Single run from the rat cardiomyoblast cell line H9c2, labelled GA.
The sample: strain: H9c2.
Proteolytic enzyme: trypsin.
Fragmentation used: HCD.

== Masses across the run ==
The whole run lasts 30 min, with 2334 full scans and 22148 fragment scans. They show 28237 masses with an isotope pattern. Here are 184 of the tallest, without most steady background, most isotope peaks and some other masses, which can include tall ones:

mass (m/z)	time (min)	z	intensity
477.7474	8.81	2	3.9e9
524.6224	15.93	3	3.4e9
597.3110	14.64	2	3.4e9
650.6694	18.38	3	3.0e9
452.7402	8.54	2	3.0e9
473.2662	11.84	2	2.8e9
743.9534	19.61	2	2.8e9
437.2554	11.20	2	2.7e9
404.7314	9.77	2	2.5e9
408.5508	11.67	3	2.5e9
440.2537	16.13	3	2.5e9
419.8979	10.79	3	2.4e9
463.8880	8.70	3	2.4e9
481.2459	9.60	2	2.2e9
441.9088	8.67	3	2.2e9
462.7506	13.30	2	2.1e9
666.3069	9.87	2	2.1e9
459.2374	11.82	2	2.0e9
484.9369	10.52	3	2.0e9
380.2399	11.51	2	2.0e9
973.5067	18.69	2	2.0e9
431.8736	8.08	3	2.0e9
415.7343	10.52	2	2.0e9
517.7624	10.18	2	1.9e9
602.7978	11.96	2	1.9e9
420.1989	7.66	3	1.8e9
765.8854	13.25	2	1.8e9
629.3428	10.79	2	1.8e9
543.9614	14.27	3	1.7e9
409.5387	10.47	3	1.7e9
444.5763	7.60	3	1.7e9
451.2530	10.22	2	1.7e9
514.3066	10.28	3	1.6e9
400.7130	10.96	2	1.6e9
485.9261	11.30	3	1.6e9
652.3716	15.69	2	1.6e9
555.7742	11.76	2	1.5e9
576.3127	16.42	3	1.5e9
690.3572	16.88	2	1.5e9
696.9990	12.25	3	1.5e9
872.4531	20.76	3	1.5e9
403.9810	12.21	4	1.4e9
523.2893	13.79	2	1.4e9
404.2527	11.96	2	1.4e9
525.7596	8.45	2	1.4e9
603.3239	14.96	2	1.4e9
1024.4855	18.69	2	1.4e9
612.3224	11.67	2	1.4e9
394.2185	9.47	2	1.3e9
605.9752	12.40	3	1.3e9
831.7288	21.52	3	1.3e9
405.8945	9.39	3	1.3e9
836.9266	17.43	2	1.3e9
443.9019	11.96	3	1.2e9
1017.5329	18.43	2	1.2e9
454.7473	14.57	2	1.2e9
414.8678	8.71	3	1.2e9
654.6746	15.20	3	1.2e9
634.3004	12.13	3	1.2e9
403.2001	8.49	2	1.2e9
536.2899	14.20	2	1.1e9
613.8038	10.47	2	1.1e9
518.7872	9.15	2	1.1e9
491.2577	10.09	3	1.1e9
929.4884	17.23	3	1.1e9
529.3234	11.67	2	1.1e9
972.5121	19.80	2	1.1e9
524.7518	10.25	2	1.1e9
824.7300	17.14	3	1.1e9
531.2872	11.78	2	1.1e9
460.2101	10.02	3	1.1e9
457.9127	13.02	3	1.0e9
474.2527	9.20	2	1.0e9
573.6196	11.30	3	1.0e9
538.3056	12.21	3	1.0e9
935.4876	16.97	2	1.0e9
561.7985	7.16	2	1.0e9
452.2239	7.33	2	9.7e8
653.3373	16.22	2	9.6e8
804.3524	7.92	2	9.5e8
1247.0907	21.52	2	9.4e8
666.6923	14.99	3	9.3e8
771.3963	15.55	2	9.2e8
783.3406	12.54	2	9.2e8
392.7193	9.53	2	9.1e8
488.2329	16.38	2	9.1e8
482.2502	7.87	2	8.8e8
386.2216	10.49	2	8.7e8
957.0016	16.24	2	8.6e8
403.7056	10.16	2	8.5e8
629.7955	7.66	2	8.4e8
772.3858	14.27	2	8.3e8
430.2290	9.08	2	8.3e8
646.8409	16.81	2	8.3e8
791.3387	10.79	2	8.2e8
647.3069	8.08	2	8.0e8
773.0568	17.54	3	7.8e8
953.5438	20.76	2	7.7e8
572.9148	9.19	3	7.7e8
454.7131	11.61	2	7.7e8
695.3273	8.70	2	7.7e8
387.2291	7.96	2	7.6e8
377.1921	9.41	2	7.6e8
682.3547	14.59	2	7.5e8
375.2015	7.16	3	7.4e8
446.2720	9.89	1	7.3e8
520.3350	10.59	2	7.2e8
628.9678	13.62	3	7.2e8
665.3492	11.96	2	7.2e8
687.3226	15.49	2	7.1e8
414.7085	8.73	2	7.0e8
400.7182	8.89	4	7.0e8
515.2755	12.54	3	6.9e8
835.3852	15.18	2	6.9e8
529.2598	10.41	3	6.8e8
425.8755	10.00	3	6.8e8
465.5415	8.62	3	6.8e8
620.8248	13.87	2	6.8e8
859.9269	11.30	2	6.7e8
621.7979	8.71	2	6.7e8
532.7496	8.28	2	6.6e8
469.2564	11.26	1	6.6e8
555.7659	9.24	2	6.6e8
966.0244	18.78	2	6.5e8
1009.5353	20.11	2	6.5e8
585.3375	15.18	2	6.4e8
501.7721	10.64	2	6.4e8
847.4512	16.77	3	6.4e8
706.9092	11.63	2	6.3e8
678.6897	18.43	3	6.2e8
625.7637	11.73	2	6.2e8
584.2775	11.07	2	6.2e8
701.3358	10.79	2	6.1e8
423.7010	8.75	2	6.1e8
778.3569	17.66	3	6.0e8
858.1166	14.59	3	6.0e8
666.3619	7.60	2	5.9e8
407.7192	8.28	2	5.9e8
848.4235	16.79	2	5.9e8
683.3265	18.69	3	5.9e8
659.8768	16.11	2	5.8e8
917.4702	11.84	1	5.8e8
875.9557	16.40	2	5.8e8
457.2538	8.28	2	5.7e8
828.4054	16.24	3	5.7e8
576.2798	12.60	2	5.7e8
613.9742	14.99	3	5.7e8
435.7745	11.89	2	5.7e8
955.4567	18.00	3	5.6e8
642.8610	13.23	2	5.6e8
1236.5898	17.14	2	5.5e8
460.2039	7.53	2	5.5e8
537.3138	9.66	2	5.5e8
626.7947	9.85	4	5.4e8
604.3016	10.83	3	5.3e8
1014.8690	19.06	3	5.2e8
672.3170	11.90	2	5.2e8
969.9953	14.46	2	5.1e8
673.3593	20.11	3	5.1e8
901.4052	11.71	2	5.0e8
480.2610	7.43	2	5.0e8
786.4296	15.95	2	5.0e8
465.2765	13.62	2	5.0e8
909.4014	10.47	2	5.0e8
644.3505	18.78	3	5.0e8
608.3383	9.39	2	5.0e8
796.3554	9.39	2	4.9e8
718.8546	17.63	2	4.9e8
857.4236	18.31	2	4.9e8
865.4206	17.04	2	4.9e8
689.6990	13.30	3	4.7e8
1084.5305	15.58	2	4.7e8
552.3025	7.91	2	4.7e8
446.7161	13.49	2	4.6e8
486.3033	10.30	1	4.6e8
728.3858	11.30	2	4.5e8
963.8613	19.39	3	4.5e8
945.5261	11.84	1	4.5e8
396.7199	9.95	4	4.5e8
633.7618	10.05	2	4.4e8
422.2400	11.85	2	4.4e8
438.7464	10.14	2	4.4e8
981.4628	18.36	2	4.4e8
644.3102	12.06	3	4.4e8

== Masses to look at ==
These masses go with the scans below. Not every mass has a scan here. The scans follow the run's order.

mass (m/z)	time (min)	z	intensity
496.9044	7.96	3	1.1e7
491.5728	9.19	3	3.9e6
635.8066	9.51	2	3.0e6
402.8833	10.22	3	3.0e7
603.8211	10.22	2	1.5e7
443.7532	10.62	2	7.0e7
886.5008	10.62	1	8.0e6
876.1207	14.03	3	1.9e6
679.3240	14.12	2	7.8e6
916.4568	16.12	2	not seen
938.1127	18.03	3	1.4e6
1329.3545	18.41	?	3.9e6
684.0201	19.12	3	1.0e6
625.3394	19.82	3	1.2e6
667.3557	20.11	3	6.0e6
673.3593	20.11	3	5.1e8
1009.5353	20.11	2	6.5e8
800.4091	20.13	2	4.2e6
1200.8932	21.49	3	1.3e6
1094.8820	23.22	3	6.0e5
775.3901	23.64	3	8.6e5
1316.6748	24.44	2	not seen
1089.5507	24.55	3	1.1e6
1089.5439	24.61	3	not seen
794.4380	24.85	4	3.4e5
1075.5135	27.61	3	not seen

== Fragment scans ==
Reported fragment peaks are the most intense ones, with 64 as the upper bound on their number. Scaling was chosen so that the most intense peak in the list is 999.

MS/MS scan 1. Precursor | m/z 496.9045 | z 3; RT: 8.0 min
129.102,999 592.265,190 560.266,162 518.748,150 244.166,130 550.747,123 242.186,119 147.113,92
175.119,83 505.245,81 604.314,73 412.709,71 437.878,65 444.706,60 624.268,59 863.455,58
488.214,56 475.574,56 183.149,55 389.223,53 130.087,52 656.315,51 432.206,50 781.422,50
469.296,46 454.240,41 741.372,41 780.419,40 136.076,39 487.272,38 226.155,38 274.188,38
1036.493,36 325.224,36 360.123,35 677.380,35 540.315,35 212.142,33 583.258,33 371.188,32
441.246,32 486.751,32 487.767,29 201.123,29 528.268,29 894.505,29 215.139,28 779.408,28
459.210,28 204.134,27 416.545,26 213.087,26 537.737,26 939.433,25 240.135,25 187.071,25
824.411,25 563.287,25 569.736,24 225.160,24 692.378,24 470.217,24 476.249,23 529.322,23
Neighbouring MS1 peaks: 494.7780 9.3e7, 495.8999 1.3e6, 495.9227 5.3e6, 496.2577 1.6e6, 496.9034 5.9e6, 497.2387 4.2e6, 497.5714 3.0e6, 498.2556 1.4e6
Suggested sequence: LKMPDM[Dioxidation]HVNM[Oxidation]PK 0.35
Fragment annotation:
129.102 y1-H2O
130.087 y1-NH3
147.113 y1
225.160 b2-NH3
226.155 y2-H2O
242.186 b2
244.166 y2
371.188 y6²⁺
441.246 y4-CH4SO
459.210 y11³⁺
475.574 precursor-CH4SO³⁺
488.214 y4-NH3
505.245 y4
540.315 y5-CH4SO
592.265 y10-CH4SO²⁺
604.314 y5
624.268 y10²⁺
741.372 y6

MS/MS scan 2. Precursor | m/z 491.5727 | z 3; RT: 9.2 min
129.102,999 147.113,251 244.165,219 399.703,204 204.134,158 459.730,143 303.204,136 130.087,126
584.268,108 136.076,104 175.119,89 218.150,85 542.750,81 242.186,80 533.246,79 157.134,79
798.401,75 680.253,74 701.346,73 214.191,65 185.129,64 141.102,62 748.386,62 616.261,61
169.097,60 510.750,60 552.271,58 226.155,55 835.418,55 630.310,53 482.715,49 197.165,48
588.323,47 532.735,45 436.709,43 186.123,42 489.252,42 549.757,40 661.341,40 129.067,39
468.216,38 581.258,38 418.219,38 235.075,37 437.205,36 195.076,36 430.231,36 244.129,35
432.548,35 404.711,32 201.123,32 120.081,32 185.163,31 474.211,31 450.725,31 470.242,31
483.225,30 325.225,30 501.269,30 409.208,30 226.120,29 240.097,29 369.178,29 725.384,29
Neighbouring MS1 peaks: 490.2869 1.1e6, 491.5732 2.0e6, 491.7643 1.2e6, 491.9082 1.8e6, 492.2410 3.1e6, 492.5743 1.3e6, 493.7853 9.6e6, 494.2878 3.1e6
Suggested sequence: LKM[Oxidation]PDM[Oxidation]HVNMPK 0.99
Fragment annotation:
129.102 y1-H2O
130.087 y1-NH3
147.113 y1
214.191 a2
226.155 y2-H2O
242.186 b2
244.165 y2
325.225 b3-CH4SO
404.711 y7-CH4SO²⁺
436.709 y7²⁺
470.242 precursor-CH4SO³⁺
489.252 y4
510.750 y9-CH4SO²⁺
542.750 y9²⁺
549.757 b9²⁺
584.268 b5-NH3
588.323 y5
616.261 y10²⁺
725.384 y6

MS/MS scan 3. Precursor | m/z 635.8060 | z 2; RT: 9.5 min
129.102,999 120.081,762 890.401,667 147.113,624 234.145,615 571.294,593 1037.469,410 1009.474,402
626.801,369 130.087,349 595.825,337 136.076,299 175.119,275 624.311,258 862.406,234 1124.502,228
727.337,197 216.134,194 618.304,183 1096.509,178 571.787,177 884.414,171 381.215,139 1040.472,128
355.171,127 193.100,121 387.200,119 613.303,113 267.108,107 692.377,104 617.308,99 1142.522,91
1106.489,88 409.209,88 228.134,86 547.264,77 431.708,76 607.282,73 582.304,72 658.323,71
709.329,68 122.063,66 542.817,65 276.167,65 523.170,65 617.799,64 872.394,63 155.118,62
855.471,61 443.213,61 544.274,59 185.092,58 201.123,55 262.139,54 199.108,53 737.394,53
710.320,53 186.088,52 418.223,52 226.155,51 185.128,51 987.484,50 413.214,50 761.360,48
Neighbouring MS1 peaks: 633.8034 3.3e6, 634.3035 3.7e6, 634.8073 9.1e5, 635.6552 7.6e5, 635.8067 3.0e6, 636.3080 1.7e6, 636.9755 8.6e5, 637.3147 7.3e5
Suggested sequence: ETRPEGGYFSK 0.99
Fragment annotation:
120.081 Imm-F
129.102 y1-H2O
130.087 y1-NH3
136.076 Imm-Y
147.113 y1
216.134 y2-H2O
234.145 y2
355.171 b7-H2O²⁺
381.215 y3
387.200 b3
544.274 y4
571.294 y10²⁺
626.801 precursor-H2O²⁺
658.323 y6
709.329 b7-H2O
710.320 b7-NH3
727.337 b7
862.406 a8
872.394 b8-H2O
884.414 y8
890.401 b8
1009.474 a9
1037.469 b9
1096.509 a10
1106.489 b10-H2O
1124.502 b10

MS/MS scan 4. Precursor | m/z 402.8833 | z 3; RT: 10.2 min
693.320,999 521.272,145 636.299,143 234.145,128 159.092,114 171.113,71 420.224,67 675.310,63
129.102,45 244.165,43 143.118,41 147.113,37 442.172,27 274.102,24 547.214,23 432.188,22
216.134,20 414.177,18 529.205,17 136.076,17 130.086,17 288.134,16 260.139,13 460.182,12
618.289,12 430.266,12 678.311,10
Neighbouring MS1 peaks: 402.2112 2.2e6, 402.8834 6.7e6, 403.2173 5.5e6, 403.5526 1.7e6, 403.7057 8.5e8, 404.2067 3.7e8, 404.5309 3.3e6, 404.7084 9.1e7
Suggested sequence: AKAEYDVSVPK 0.90
Fragment annotation:
129.102 y1-H2O
130.086 y1-NH3
136.076 Imm-Y
147.113 y1
244.165 y2
430.266 y4
678.311 b6
Another precursor seems to contribute: IGDTWSK, charge 2, m/z 403.71; its peaks: b2 171.113, y2 234.145, y3 420.224, y4 521.272, y5 636.299, y6 693.320

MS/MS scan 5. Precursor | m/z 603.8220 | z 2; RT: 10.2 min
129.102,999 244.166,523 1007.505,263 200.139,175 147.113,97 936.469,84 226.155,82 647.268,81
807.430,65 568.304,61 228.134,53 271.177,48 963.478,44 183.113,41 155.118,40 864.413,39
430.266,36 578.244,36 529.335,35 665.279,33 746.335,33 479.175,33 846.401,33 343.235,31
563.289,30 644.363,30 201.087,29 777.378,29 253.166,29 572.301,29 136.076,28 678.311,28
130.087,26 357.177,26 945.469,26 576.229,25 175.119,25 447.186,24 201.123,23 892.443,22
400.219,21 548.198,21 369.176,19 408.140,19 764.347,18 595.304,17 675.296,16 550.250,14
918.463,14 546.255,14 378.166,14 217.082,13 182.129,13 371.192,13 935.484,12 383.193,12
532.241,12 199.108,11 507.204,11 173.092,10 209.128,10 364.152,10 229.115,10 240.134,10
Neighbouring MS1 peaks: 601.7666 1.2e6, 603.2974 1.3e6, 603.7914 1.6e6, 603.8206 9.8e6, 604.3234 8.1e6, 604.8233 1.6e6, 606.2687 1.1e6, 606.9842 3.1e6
The same neutral mass as scan 4, in a different charge state and at about the same time. The peaks in common include scan 4's b6, y1, y2 and y4.
Suggested sequence: AKAEYDVSVPK 0.99
Fragment annotation:
129.102 y1-H2O
130.087 y1-NH3
136.076 Imm-Y
147.113 y1
173.092 internal AE-CO
182.129 b2-H2O
183.113 b2-NH3
200.139 b2
201.087 internal AE
226.155 y2-H2O
244.166 y2
253.166 b3-H2O
271.177 b3
343.235 y3
364.152 internal AEY
378.166 internal YDV
383.193 b4-NH3
400.219 b4
408.140 internal EYD
430.266 y4
479.175 internal AEYD
529.335 y5
546.255 b5-NH3
563.289 b5
568.304 y10²⁺
595.304 precursor-NH3²⁺
644.363 y6
678.311 b6
777.378 b7
807.430 y7
846.401 b8-H2O
864.413 b8
918.463 y8-H2O
935.484 a9
936.469 y8
945.469 b9-H2O
963.478 b9
1007.505 y9

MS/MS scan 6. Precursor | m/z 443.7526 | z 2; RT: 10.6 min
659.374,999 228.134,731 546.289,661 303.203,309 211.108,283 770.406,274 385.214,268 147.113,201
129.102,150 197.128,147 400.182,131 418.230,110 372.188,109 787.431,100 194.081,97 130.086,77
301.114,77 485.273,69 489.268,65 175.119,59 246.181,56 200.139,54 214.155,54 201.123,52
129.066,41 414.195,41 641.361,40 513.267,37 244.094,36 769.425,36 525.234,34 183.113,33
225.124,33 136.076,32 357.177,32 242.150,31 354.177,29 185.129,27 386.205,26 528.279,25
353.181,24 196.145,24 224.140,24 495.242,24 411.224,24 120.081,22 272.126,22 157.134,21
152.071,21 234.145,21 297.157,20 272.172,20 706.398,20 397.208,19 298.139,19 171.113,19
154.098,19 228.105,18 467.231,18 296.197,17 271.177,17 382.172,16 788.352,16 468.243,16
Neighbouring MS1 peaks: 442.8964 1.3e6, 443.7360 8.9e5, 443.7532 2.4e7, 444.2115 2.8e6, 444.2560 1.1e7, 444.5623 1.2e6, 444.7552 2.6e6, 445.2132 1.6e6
Suggested sequence: VQIGADGVK 0.99
Fragment annotation:
129.066 internal GA
129.102 y1-H2O
130.086 y1-NH3
147.113 y1
171.113 internal IG
200.139 a2
211.108 b2-NH3
214.155 internal QI-CO
228.134 b2
242.150 internal QI
244.094 internal GAD
246.181 y2
272.126 internal DGV
301.114 internal GADG
303.203 y3
357.177 internal IGAD
385.214 y8-H2O²⁺
418.230 y4
489.268 y5
528.279 y6-H2O
546.289 y6
641.361 y7-H2O
659.374 y7
769.425 y8-H2O
770.406 y8-NH3
787.431 y8

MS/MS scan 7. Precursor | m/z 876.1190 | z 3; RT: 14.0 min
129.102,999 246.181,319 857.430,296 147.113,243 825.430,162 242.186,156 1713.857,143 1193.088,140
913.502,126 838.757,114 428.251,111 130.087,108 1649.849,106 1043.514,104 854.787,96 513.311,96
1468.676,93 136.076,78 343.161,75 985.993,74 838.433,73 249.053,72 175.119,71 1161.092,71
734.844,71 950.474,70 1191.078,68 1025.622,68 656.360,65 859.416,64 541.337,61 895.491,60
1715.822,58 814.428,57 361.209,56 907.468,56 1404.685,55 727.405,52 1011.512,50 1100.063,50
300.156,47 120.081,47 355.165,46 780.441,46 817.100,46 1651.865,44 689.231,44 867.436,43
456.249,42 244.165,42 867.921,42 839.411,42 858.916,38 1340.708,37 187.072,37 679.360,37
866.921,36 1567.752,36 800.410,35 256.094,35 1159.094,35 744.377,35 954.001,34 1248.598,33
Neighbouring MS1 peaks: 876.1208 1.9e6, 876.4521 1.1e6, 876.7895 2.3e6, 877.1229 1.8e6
Suggested sequence: LKGEIDASVPEM[Oxidation]EADLRGPQIDVK 0.99
Fragment annotation:
129.102 y1-H2O
130.087 y1-NH3
147.113 y1
187.072 internal GE
242.186 b2
246.181 y2
300.156 internal GEI
361.209 y3
428.251 b4
456.249 internal QIDV
513.311 y9²⁺
541.337 b5
656.360 b6
727.405 b7
734.844 b14-H2O²⁺
744.377 y13²⁺
814.428 b8
825.430 y15-CH4SO²⁺
854.787 precursor-CH4SO³⁺
857.430 y15²⁺
895.491 b9-H2O
913.502 b9
950.474 y17²⁺
954.001 y18-CH4SO²⁺
985.993 y18²⁺
1011.512 y19-CH4SO²⁺
1025.622 y9
1043.514 y19²⁺
1100.063 y20²⁺
1161.092 y22-CH4SO²⁺
1191.078 b22²⁺
1193.088 y22²⁺
1248.598 y23-NH3²⁺
1340.708 y12
1468.676 b14-H2O
1649.849 y15-CH4SO
1713.857 y15

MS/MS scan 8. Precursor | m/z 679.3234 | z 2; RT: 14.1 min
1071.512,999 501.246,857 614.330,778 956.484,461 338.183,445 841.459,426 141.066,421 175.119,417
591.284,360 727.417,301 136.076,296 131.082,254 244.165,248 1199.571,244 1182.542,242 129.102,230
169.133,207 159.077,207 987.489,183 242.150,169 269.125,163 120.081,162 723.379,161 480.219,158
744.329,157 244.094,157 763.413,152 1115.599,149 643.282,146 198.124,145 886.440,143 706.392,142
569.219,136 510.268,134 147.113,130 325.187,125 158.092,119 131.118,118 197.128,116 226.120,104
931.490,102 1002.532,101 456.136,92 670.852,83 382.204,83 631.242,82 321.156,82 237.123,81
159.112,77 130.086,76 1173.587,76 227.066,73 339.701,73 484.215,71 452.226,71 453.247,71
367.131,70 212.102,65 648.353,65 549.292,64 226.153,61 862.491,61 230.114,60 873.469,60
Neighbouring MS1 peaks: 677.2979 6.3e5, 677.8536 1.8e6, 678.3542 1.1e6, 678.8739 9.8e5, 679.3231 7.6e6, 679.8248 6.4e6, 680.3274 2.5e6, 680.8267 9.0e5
Suggested sequence: GTQDDNLLYYR 0.99
Fragment annotation:
131.082 a2
136.076 Imm-Y
141.066 b2-H2O
158.092 y1-NH3
159.077 b2
175.119 y1
212.102 internal TQ-H2O
230.114 internal TQ
244.094 internal QD
269.125 b3-H2O
321.156 y2-NH3
338.183 y2
484.215 y3-NH3
501.246 y3
591.284 y9-H2O²⁺
614.330 y4
727.417 y5
841.459 y6
956.484 y7
1071.512 y8
1182.542 y9-NH3
1199.571 y9

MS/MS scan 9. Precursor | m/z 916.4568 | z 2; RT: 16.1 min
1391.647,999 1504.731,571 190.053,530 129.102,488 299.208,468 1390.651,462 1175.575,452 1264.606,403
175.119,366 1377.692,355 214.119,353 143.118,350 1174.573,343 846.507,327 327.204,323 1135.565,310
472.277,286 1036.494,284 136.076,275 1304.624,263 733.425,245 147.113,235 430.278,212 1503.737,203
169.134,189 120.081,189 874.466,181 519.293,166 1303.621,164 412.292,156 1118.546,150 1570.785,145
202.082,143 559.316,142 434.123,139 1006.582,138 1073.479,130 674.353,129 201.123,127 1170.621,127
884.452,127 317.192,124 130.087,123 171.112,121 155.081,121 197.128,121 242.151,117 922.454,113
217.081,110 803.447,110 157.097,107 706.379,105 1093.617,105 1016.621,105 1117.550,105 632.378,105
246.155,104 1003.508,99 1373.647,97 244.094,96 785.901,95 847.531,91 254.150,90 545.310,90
Suggested sequence: NSGPVLEVNTDFSPEVK 0.99
Fragment annotation:
120.081 Imm-F
129.102 y1-H2O
130.087 y1-NH3
147.113 y1
202.082 b2
254.150 internal GPV
472.277 y4
706.379 y6
922.454 y8
1036.494 y9
1117.550 y10-H2O
1118.546 y10-NH3
1135.565 y10
1264.606 y11
1377.692 y12

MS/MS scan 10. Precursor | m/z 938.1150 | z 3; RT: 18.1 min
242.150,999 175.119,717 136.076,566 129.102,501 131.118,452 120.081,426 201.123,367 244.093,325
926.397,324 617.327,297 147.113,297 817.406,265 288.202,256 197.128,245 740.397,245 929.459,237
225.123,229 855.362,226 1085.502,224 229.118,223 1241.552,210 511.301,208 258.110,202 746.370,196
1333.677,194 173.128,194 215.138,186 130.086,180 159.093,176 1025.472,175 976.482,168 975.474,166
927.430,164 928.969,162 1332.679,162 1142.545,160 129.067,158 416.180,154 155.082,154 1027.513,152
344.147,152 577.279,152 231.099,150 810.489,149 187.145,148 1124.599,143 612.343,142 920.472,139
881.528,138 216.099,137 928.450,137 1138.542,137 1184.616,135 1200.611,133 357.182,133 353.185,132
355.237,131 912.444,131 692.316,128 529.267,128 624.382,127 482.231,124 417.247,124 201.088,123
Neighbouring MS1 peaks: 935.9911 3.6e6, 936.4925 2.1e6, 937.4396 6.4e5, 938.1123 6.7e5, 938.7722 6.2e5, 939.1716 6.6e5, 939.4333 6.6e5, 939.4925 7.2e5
Suggested sequence: ATNELIWLNEKEESEVAYDWSER with an M+1 precursor 0.90
Fragment annotation:
136.076 Imm-Y
155.082 b2-H2O
159.093 Imm-W
175.119 y1
357.182 internal NEL
416.180 b4
529.267 b5
577.279 y4
692.316 y5
855.362 y6
926.397 y7
1025.472 y8
1085.502 y17²⁺
1184.616 b10
1241.552 y10

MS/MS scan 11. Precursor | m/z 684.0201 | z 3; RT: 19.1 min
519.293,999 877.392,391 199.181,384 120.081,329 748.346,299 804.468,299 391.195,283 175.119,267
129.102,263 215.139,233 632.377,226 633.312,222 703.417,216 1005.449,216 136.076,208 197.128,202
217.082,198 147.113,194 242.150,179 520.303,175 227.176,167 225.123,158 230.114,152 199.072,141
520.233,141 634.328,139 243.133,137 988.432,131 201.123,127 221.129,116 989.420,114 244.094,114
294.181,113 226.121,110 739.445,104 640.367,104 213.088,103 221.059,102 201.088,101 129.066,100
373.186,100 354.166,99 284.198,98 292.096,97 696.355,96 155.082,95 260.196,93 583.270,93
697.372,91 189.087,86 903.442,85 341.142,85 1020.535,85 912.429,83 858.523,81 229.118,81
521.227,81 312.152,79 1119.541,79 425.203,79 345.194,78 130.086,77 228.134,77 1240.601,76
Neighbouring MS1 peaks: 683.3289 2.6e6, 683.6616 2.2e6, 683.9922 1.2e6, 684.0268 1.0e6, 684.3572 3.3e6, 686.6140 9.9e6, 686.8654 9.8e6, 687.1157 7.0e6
Suggested sequence: IIGLDQVAGM[Dioxidation]SETALPGAFK 0.90
Fragment annotation:
120.081 Imm-F
129.102 y1-H2O
130.086 y1-NH3
147.113 y1
199.181 a2
226.121 internal PGA
227.176 b2
228.134 internal VAG
284.198 b3
292.096 internal AGM[Dioxidation]
294.181 y2
373.186 internal PGAF
519.293 y5
632.377 y6
640.367 b6
703.417 y7
739.445 b7
804.468 y8
903.442 y18-H2O²⁺
1020.535 y10
1240.601 y12

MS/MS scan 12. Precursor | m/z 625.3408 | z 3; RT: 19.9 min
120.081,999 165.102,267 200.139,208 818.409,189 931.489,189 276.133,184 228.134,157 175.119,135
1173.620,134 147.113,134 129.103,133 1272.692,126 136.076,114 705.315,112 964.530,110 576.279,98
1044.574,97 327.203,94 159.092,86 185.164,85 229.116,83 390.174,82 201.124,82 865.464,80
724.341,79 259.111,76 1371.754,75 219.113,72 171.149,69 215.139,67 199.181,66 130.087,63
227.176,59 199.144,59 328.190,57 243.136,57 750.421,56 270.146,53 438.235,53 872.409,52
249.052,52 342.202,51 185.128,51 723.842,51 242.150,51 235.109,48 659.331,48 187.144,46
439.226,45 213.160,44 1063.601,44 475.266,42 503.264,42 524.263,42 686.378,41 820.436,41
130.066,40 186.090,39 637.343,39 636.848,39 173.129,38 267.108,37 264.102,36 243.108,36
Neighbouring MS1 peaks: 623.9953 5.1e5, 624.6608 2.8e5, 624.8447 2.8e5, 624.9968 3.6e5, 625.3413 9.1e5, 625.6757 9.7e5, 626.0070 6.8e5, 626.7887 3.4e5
Suggested sequence: FQNIVVEILIEHYEK 0.99
Fragment annotation:
120.081 Imm-F
129.103 y1-H2O
130.066 y2-NH3²⁺
130.087 y1-NH3
136.076 Imm-Y
147.113 y1
171.149 internal VV-CO
185.164 internal IV-CO
199.144 internal VV
199.181 internal IL-CO
200.139 internal NI-CO
213.160 internal IV
215.139 internal EI-CO
227.176 internal IL
228.134 internal NI
243.108 internal QN
243.136 internal EI
259.111 b2-NH3
267.108 internal EH
276.133 b2
327.203 internal NIV
342.202 internal VEI
390.174 b3
439.226 y3
475.266 a4
503.264 b4
576.279 y4
636.848 y10²⁺
686.378 y11²⁺
705.315 y5
818.409 y6
931.489 y7
1044.574 y8
1173.620 y9
1272.692 y10
1371.754 y11

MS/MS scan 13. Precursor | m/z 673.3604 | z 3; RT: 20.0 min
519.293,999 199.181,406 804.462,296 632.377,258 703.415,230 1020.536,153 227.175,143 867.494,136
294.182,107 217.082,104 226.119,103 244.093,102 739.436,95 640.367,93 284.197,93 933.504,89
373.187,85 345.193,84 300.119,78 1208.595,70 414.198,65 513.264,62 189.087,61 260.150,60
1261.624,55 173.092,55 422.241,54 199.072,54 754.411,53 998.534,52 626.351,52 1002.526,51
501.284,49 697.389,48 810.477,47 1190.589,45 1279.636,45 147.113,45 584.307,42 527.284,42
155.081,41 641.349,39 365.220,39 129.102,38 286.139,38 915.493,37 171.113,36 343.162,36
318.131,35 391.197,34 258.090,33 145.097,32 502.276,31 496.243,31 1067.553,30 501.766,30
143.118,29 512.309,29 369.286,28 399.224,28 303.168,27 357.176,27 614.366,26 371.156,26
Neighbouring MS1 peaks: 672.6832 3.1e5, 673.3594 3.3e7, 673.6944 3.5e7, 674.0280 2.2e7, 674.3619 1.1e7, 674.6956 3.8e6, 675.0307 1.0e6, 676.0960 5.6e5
Relative to scan 11, this peptide measures about 31.98 Da lighter. The peaks in common include scan 11's b7, y1, y2, y5, y6, y7, y8 and y10. Moved by the same mass: that scan's y12 to 1208.595.
Suggested sequence: IIGLDQVAGMSETALPGAFK 0.99
Fragment annotation:
129.102 y1-H2O
143.118 internal IG-CO
145.097 internal TA-CO
147.113 y1
155.081 internal PG
171.113 internal IG
173.092 internal TA
189.087 internal SE-CO
199.072 internal SE-H2O
199.181 a2
217.082 internal SE
226.119 internal PGA
227.175 b2
244.093 internal DQ
260.150 y5²⁺
284.197 b3
286.139 internal GLD
294.182 y2
300.119 internal SET-H2O
318.131 internal SET
343.162 internal DQV
357.176 internal LDQ
365.220 y3
373.187 internal PGAF
399.224 internal IGLD
414.198 internal GLDQ
422.241 y4
501.766 y10-H2O²⁺
512.309 b5
519.293 y5
632.377 y6
640.367 b6
703.415 y7
739.436 b7
804.462 y8
810.477 b8
867.494 b9
915.493 y9-H2O
933.504 y9
998.534 b10
1002.526 y10-H2O
1020.536 y10
1067.553 b11-H2O
1190.589 y12-H2O
1208.595 y12
1261.624 y13-H2O
1279.636 y13

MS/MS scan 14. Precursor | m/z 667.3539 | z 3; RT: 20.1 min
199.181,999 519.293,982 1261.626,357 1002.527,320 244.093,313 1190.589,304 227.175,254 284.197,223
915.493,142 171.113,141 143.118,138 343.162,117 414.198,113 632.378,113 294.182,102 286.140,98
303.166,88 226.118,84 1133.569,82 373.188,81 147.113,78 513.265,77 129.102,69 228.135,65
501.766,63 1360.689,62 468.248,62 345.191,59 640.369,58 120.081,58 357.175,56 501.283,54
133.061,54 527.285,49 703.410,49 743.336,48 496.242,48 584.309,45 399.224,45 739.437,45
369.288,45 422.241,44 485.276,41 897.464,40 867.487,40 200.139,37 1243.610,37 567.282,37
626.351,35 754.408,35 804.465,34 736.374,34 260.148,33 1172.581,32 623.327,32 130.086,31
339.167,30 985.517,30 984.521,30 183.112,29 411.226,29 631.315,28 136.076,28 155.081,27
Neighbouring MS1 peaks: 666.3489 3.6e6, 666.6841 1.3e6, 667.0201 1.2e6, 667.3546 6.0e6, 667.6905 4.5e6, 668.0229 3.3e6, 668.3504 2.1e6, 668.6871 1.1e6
Against scan 13, this peptide measures about 18.02 Da lighter. Shared peaks include scan 13's y1, y2, y4, y5, y5²⁺, y6, y7 and y8. Shifted by that mass: scan 13's y9 to 915.493, y10 to 1002.527, y12 to 1190.589, y13 to 1261.626.
Suggested sequence: IIGLDQVAGMSE[Dehydrated]TALPGAFK 0.60; else IIGLDQVAGMS[Dehydrated]ETALPGAFK 0.25
Same sequence; the site is what is uncertain.
Fragment annotation, taking the likeliest candidate:
120.081 Imm-F
129.102 y1-H2O
130.086 y1-NH3
143.118 internal IG-CO
147.113 y1
155.081 internal PG
171.113 internal IG
183.112 y3²⁺
199.181 a2
200.139 internal QV-CO
226.118 internal PGA
227.175 b2
228.135 internal QV
244.093 internal DQ
260.148 y5²⁺
284.197 b3
286.140 internal GLD
294.182 y2
343.162 internal DQV
357.175 internal LDQ
373.188 internal PGAF
399.224 internal IGLD
414.198 internal GLDQ
422.241 y4
501.766 y10²⁺
519.293 y5
567.282 y11²⁺
631.315 y13²⁺
632.378 y6
640.369 b6
703.410 y7
736.374 y15-NH3²⁺
739.437 b7
804.465 y8
867.487 b9
915.493 y9
984.521 y10-H2O
985.517 y10-H2O 13C
1002.527 y10
1133.569 y11
1172.581 y12-H2O
1190.589 y12
1243.610 y13-H2O
1261.626 y13
1360.689 y14

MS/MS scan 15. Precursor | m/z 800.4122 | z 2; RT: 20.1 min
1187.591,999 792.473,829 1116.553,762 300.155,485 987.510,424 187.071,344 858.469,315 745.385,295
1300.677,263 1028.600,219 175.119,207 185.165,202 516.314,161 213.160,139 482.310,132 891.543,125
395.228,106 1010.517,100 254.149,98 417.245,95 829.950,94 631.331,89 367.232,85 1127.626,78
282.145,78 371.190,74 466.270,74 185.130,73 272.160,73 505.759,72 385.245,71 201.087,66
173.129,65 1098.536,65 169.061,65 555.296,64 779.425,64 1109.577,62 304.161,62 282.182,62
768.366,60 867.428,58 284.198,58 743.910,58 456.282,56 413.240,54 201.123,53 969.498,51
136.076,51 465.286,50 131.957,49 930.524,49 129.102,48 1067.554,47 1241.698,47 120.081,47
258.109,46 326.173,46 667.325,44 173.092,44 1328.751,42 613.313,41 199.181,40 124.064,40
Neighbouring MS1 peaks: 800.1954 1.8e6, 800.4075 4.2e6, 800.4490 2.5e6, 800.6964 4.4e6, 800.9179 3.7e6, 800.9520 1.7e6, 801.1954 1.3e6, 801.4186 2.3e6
Suggested sequence: EGLLAEEINDVLER 0.99
Fragment annotation:
169.061 b2-H2O
173.092 internal AE-CO
175.119 y1
185.130 internal LA
187.071 b2
201.087 internal AE
272.160 a3
282.145 b3-H2O
284.198 internal GLL
300.155 b3
304.161 y2
385.245 a4
395.228 b4-H2O
413.240 b4
417.245 y3
466.270 b5-H2O
516.314 y4
613.313 b6
745.385 y6
858.469 y7
987.510 y8
1098.536 y9-H2O
1116.553 y9
1187.591 y10
1300.677 y11
Another precursor seems to contribute: VLSSSGPLEASVLVSITASASNVHVPGGVPPIR, charge 4, m/z 800.20; its peaks: b2 213.160, y4 482.310, y8 792.473, y9 891.543, y10 1028.600, y13 1328.751

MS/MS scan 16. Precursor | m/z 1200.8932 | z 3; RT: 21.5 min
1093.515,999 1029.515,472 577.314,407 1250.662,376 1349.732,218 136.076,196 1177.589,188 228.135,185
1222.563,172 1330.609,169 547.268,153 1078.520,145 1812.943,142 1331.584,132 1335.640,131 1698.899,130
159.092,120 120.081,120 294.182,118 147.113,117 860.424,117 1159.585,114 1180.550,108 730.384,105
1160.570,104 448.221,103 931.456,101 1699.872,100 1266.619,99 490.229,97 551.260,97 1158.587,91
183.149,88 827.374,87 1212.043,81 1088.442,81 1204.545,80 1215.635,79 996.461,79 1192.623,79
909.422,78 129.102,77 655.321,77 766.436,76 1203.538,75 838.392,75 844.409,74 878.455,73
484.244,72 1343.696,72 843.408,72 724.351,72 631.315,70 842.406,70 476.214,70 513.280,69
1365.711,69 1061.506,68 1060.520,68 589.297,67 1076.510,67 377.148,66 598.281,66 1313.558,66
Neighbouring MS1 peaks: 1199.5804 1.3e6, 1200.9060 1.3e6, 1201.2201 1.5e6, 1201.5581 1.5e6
Suggested sequence: IGYNPDTVAFVPISGWNGDDM[Oxidation]LEPSANM[Oxidation]PWFK 0.90
Fragment annotation:
120.081 Imm-F
129.102 y1-H2O
136.076 Imm-Y
147.113 y1
159.092 Imm-W
294.182 y2
448.221 b4
484.244 internal PDTVA
547.268 y9²⁺
577.314 y4
655.321 internal PISGWN
724.351 y5
838.392 y6
842.406 b8-H2O
843.408 b8-H2O 13C
844.409 b8-H2O 13C2
860.424 b8
909.422 y7
931.456 b9
996.461 y8
1029.515 y9-CH4SO
1060.520 b10-H2O
1061.506 b10-NH3
1078.520 b10
1093.515 y9
1159.585 b11-H2O
1160.570 b11-NH3
1177.589 b11
1203.538 y21-H2O²⁺
1204.545 y10-H2O
1222.563 y10
1335.640 y11

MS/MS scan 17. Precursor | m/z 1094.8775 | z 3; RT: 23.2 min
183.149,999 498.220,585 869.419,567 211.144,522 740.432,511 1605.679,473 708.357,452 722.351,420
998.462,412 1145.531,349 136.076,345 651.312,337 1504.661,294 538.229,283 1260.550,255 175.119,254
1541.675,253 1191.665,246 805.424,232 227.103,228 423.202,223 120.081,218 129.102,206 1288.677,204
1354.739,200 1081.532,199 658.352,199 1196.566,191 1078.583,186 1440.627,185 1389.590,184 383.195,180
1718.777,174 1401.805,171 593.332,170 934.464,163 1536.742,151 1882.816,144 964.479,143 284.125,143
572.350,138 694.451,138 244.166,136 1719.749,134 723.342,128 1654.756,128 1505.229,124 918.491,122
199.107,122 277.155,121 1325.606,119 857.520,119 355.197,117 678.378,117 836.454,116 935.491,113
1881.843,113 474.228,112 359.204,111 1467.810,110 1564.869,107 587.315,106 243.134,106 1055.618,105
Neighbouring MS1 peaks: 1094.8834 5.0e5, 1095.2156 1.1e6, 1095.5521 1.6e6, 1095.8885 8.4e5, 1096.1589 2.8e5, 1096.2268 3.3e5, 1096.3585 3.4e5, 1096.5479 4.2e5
Suggested sequence: PLPEGVDPLKLEIYLTDEDFEFALDM[Oxidation]TR 0.99
Fragment annotation:
120.081 Imm-F
136.076 Imm-Y
175.119 y1
183.149 a2
199.107 internal PE-CO
211.144 b2
227.103 internal PE
243.134 internal LE
277.155 internal IY
284.125 internal PEG
359.204 y3-CH4SO
383.195 internal PEGV
423.202 y3
474.228 y4-CH4SO
498.220 internal PEGVD
538.229 y4
587.315 y5-CH4SO
593.332 b6
651.312 y5
658.352 y6-CH4SO
694.451 internal PLKLEI
708.357 b7
722.351 y6
805.424 y7-CH4SO
869.419 y7
918.491 b9
934.464 y8-CH4SO
998.462 y8
1081.532 y9-CH4SO
1145.531 y9
1196.566 y10-CH4SO
1260.550 y10
1325.606 y11-CH4SO
1389.590 y11
1401.805 b13
1440.627 y12-CH4SO
1536.742 y26²⁺
1541.675 y13-CH4SO
1564.869 b14
1605.679 y13
1654.756 y14-CH4SO
1718.777 y14
1881.843 y15

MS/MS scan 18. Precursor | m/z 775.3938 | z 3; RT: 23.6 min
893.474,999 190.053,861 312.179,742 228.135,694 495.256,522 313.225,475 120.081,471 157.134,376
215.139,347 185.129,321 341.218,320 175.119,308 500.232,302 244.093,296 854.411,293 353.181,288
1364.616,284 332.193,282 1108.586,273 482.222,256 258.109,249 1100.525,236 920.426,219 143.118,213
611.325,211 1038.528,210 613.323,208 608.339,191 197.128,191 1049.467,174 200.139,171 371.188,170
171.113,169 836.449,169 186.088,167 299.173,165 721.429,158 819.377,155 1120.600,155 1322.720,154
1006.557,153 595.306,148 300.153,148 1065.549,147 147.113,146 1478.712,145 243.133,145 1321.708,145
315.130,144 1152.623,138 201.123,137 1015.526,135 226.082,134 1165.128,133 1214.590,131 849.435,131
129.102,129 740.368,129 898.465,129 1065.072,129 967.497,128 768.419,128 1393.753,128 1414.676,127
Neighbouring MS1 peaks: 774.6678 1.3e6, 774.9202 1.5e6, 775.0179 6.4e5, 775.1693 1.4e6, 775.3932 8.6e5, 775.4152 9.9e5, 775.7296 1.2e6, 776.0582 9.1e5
Suggested sequence: EIQEILDFSENLGDLIYGQK 0.99
Fragment annotation:
120.081 Imm-F
129.102 y1-H2O
147.113 y1
215.139 a2
243.133 b2
332.193 y3
353.181 b3-H2O
371.188 b3
482.222 b4-H2O
495.256 y4
500.232 b4
595.306 b5-H2O
608.339 y5
613.323 b5
721.429 y6
836.449 y7
893.474 y8
1006.557 y9
1120.600 y10
1414.676 b12-NH3
Another precursor seems to contribute: IGGILANELSVDEAALHAAVIAINEAIDHR, charge 4, m/z 774.67; its peaks: b2 171.113, y1 175.119, b3 228.135, y2 312.179, b4 341.218, y5 611.325, y6 740.368, b8 768.419, y7 854.411, y8 967.497, y9 1038.528

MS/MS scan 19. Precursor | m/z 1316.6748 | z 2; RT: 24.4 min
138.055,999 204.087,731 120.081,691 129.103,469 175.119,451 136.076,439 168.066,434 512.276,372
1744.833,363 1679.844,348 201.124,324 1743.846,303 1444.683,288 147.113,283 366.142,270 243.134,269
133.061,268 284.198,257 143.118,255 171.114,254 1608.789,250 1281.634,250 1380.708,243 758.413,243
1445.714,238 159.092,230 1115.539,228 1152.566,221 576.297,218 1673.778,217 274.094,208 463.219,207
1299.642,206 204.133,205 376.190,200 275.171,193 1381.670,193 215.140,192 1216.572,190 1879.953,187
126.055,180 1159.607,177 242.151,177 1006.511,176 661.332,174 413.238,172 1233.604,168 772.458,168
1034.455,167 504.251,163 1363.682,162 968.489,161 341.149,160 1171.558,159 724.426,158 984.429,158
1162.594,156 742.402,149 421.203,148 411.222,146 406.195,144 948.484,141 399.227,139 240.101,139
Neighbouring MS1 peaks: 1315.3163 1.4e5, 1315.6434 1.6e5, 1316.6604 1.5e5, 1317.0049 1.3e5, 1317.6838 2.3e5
Suggested sequence: GILEYLTVAEVVETM[Oxidation]EDLVTYTK 0.99
Fragment annotation:
129.103 y1-H2O
136.076 Imm-Y
143.118 a2
147.113 y1
171.114 b2
284.198 b3
399.227 internal VAEV
406.195 internal LEY
411.222 y3
413.238 b4
512.276 y4
576.297 b5
724.426 y6
968.489 y8
1115.539 y9
1216.572 y10
1444.683 y12
1608.789 y14-CH4SO
1679.844 y15-CH4SO
1743.846 y15
1879.953 y17-CH4SO

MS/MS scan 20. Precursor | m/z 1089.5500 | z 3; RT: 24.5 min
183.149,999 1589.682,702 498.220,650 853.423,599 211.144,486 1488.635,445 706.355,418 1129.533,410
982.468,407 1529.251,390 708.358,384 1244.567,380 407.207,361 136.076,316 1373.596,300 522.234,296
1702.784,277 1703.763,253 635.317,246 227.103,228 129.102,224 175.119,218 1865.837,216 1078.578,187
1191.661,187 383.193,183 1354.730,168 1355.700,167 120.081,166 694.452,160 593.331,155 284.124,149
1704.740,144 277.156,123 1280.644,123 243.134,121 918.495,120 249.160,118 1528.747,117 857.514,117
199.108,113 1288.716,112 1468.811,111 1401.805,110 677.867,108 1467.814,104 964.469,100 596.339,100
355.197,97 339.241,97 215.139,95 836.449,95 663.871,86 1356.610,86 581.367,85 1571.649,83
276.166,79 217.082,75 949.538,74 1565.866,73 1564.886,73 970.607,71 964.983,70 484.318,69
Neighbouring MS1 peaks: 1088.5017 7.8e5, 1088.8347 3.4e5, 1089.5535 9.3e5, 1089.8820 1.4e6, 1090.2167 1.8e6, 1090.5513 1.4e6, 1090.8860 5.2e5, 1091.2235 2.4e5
Relative to scan 17, this peptide measures about 15.98 Da lighter. Shared peaks include scan 17's b2, b6, b7, b9, b13 and y1. Moved by the same mass: scan 17's y4 to 522.234, y5 to 635.317, y6 to 706.355, y7 to 853.423, y8 to 982.468.
Suggested sequence: PLPEGVDPLKLEIYLTDEDFEFALDMTR 0.99
Fragment annotation:
120.081 Imm-F
136.076 Imm-Y
175.119 y1
183.149 a2
199.108 internal PE-CO
211.144 b2
215.139 internal LT
217.082 internal TD
227.103 internal PE
243.134 internal LE
249.160 internal IY-CO
276.166 y2
277.156 internal IY
284.124 internal PEG
339.241 internal PLK
383.193 internal PEGV
407.207 y3
484.318 internal LKLE
498.220 internal PEGVD
522.234 y4
581.367 internal PLKLE
593.331 b6
635.317 y5
694.452 internal PLKLEI
706.355 y6
708.358 b7
853.423 y7
918.495 b9
982.468 y8
1129.533 y9
1244.567 y10
1288.716 b12
1373.596 y11
1401.805 b13
1488.635 y12
1528.747 y26²⁺
1529.251 y26²⁺ 13C
1589.682 y13
1702.784 y14
1865.837 y15

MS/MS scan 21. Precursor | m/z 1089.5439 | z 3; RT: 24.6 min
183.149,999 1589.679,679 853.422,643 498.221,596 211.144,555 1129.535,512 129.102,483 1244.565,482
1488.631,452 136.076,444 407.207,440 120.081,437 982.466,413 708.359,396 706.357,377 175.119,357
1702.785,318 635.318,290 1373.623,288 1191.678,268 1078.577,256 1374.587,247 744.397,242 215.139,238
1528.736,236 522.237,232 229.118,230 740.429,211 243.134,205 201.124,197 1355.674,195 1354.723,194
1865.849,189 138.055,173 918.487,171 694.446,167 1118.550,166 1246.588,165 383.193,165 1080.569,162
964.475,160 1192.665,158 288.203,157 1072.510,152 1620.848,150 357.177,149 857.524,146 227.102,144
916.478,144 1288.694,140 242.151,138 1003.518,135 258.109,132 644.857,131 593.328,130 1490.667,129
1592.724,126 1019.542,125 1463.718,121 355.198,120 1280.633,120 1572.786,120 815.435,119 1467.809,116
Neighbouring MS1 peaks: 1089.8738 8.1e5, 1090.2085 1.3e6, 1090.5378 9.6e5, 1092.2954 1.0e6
The same precursor as scan 20 and at about the same time. Recurring here: scan 20's y9, y10, y11, y12, y13, y14, y15 and y26²⁺.
Suggested sequence: PLPEGVDPLKLEIYLTDEDFEFALDMTR 0.99
Fragment annotation:
120.081 Imm-F
136.076 Imm-Y
175.119 y1
183.149 a2
201.124 internal LD-CO
211.144 b2
215.139 internal LT
227.102 internal PE
229.118 internal LD
243.134 internal LE
383.193 internal PEGV
407.207 y3
498.221 internal PEGVD
522.237 y4
593.328 b6
635.318 y5
644.857 b12²⁺
694.446 internal PLKLEI
706.357 y6
708.359 b7
853.422 y7
918.487 b9
982.466 y8
1003.518 b18-NH3²⁺
1129.535 y9
1244.565 y10
1288.694 b12
1373.623 y11
1488.631 y12
1528.736 y26²⁺
1589.679 y13
1702.785 y14
1865.849 y15

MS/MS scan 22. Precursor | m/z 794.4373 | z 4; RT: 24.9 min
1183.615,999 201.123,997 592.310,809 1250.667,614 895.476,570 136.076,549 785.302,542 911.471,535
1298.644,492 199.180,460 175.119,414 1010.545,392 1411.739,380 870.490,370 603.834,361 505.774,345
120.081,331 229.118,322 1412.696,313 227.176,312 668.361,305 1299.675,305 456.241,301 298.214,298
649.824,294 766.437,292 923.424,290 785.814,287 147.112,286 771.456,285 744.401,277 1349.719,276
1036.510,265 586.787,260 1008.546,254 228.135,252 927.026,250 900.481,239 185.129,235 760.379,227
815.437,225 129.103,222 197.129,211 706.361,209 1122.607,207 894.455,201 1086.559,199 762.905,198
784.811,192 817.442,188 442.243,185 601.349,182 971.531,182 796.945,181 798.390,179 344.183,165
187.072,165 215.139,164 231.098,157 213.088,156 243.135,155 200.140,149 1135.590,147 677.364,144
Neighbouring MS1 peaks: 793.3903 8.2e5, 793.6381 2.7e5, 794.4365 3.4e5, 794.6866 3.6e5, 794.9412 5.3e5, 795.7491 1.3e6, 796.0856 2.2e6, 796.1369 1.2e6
Suggested sequence: QQHYLAGLVLTELALILDPDAEGLFGLHK 0.99
Fragment annotation:
120.081 Imm-F
129.103 y1-H2O
136.076 Imm-Y
147.112 y1
185.129 internal LA
187.072 internal DA
197.129 internal LT-H2O
199.180 internal LI-CO
201.123 y5³⁺
213.088 internal DP
215.139 internal LT
227.176 internal LI
229.118 internal LD
231.098 internal TE
243.135 internal EL
298.214 internal LAL
344.183 internal LTE
442.243 y8-NH3²⁺
456.241 b8²⁺
505.774 b9²⁺
592.310 y11²⁺
601.349 y5
603.834 b11-H2O²⁺
649.824 y12²⁺
668.361 b12-H2O²⁺
677.364 b12²⁺
706.361 y13²⁺
762.905 y14²⁺
771.456 y7
798.390 b7
817.442 b15-NH3²⁺
894.455 b8-NH3
900.481 y8
911.471 b8
971.531 y9
1010.545 b9
1086.559 y10
1183.615 y11
1298.644 y12
1411.739 y13

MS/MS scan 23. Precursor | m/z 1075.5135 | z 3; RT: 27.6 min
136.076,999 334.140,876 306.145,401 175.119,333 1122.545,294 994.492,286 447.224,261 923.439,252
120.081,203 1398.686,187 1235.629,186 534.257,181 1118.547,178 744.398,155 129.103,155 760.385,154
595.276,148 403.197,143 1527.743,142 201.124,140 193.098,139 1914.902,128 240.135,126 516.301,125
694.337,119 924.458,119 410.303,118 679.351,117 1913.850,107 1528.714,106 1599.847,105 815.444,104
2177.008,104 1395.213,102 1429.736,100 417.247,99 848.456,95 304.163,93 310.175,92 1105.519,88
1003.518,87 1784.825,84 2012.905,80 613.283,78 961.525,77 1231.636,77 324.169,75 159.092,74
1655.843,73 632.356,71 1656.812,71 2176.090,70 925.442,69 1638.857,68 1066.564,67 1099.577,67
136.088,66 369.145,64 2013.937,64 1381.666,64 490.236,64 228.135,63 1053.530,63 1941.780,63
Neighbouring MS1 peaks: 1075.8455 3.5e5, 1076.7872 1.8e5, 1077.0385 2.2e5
Suggested sequence: [Acetyl]-AGYLSPAAYLYVEEQEYLQAYEDVLER 0.99
Fragment annotation:
136.076 Imm-Y
175.119 y1
201.124 internal LS
240.135 internal PAA
304.163 y2
306.145 a3
334.140 b3
403.197 internal PAAY
417.247 y3
447.224 b4
534.257 b5
760.385 y6
923.439 y7
994.492 y8
1105.519 y9-NH3
1122.545 y9
1235.629 y10
1381.666 y11-NH3
1398.686 y11
1527.743 y12
1784.825 y14
1913.850 y15
2012.905 y16

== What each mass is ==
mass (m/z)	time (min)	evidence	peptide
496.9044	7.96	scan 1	LKMPDM[Dioxidation]HVNM[Oxidation]PK (only a guess)
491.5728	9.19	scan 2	LKM[Oxidation]PDM[Oxidation]HVNMPK
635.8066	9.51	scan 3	ETRPEGGYFSK
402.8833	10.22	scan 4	AKAEYDVSVPK
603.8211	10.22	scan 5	AKAEYDVSVPK
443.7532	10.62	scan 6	VQIGADGVK
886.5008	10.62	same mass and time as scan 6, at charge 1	VQIGADGVK
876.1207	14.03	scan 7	LKGEIDASVPEM[Oxidation]EADLRGPQIDVK
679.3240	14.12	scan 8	GTQDDNLLYYR
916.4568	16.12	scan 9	NSGPVLEVNTDFSPEVK
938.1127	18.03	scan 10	ATNELIWLNEKEESEVAYDWSER with an M+1 precursor
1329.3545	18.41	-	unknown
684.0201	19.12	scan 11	IIGLDQVAGM[Dioxidation]SETALPGAFK
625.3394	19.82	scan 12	FQNIVVEILIEHYEK
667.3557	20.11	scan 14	IIGLDQVAGMSE[Dehydrated]TALPGAFK (site uncertain)
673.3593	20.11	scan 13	IIGLDQVAGMSETALPGAFK
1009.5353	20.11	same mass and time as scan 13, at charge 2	IIGLDQVAGMSETALPGAFK
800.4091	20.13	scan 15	EGLLAEEINDVLER
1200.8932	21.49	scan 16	IGYNPDTVAFVPISGWNGDDM[Oxidation]LEPSANM[Oxidation]PWFK
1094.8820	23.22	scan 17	PLPEGVDPLKLEIYLTDEDFEFALDM[Oxidation]TR
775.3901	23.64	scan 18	EIQEILDFSENLGDLIYGQK
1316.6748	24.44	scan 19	GILEYLTVAEVVETM[Oxidation]EDLVTYTK
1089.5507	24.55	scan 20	PLPEGVDPLKLEIYLTDEDFEFALDMTR
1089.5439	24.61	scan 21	PLPEGVDPLKLEIYLTDEDFEFALDMTR
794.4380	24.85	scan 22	QQHYLAGLVLTELALILDPDAEGLFGLHK
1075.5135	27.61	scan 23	[Acetyl]-AGYLSPAAYLYVEEQEYLQAYEDVLER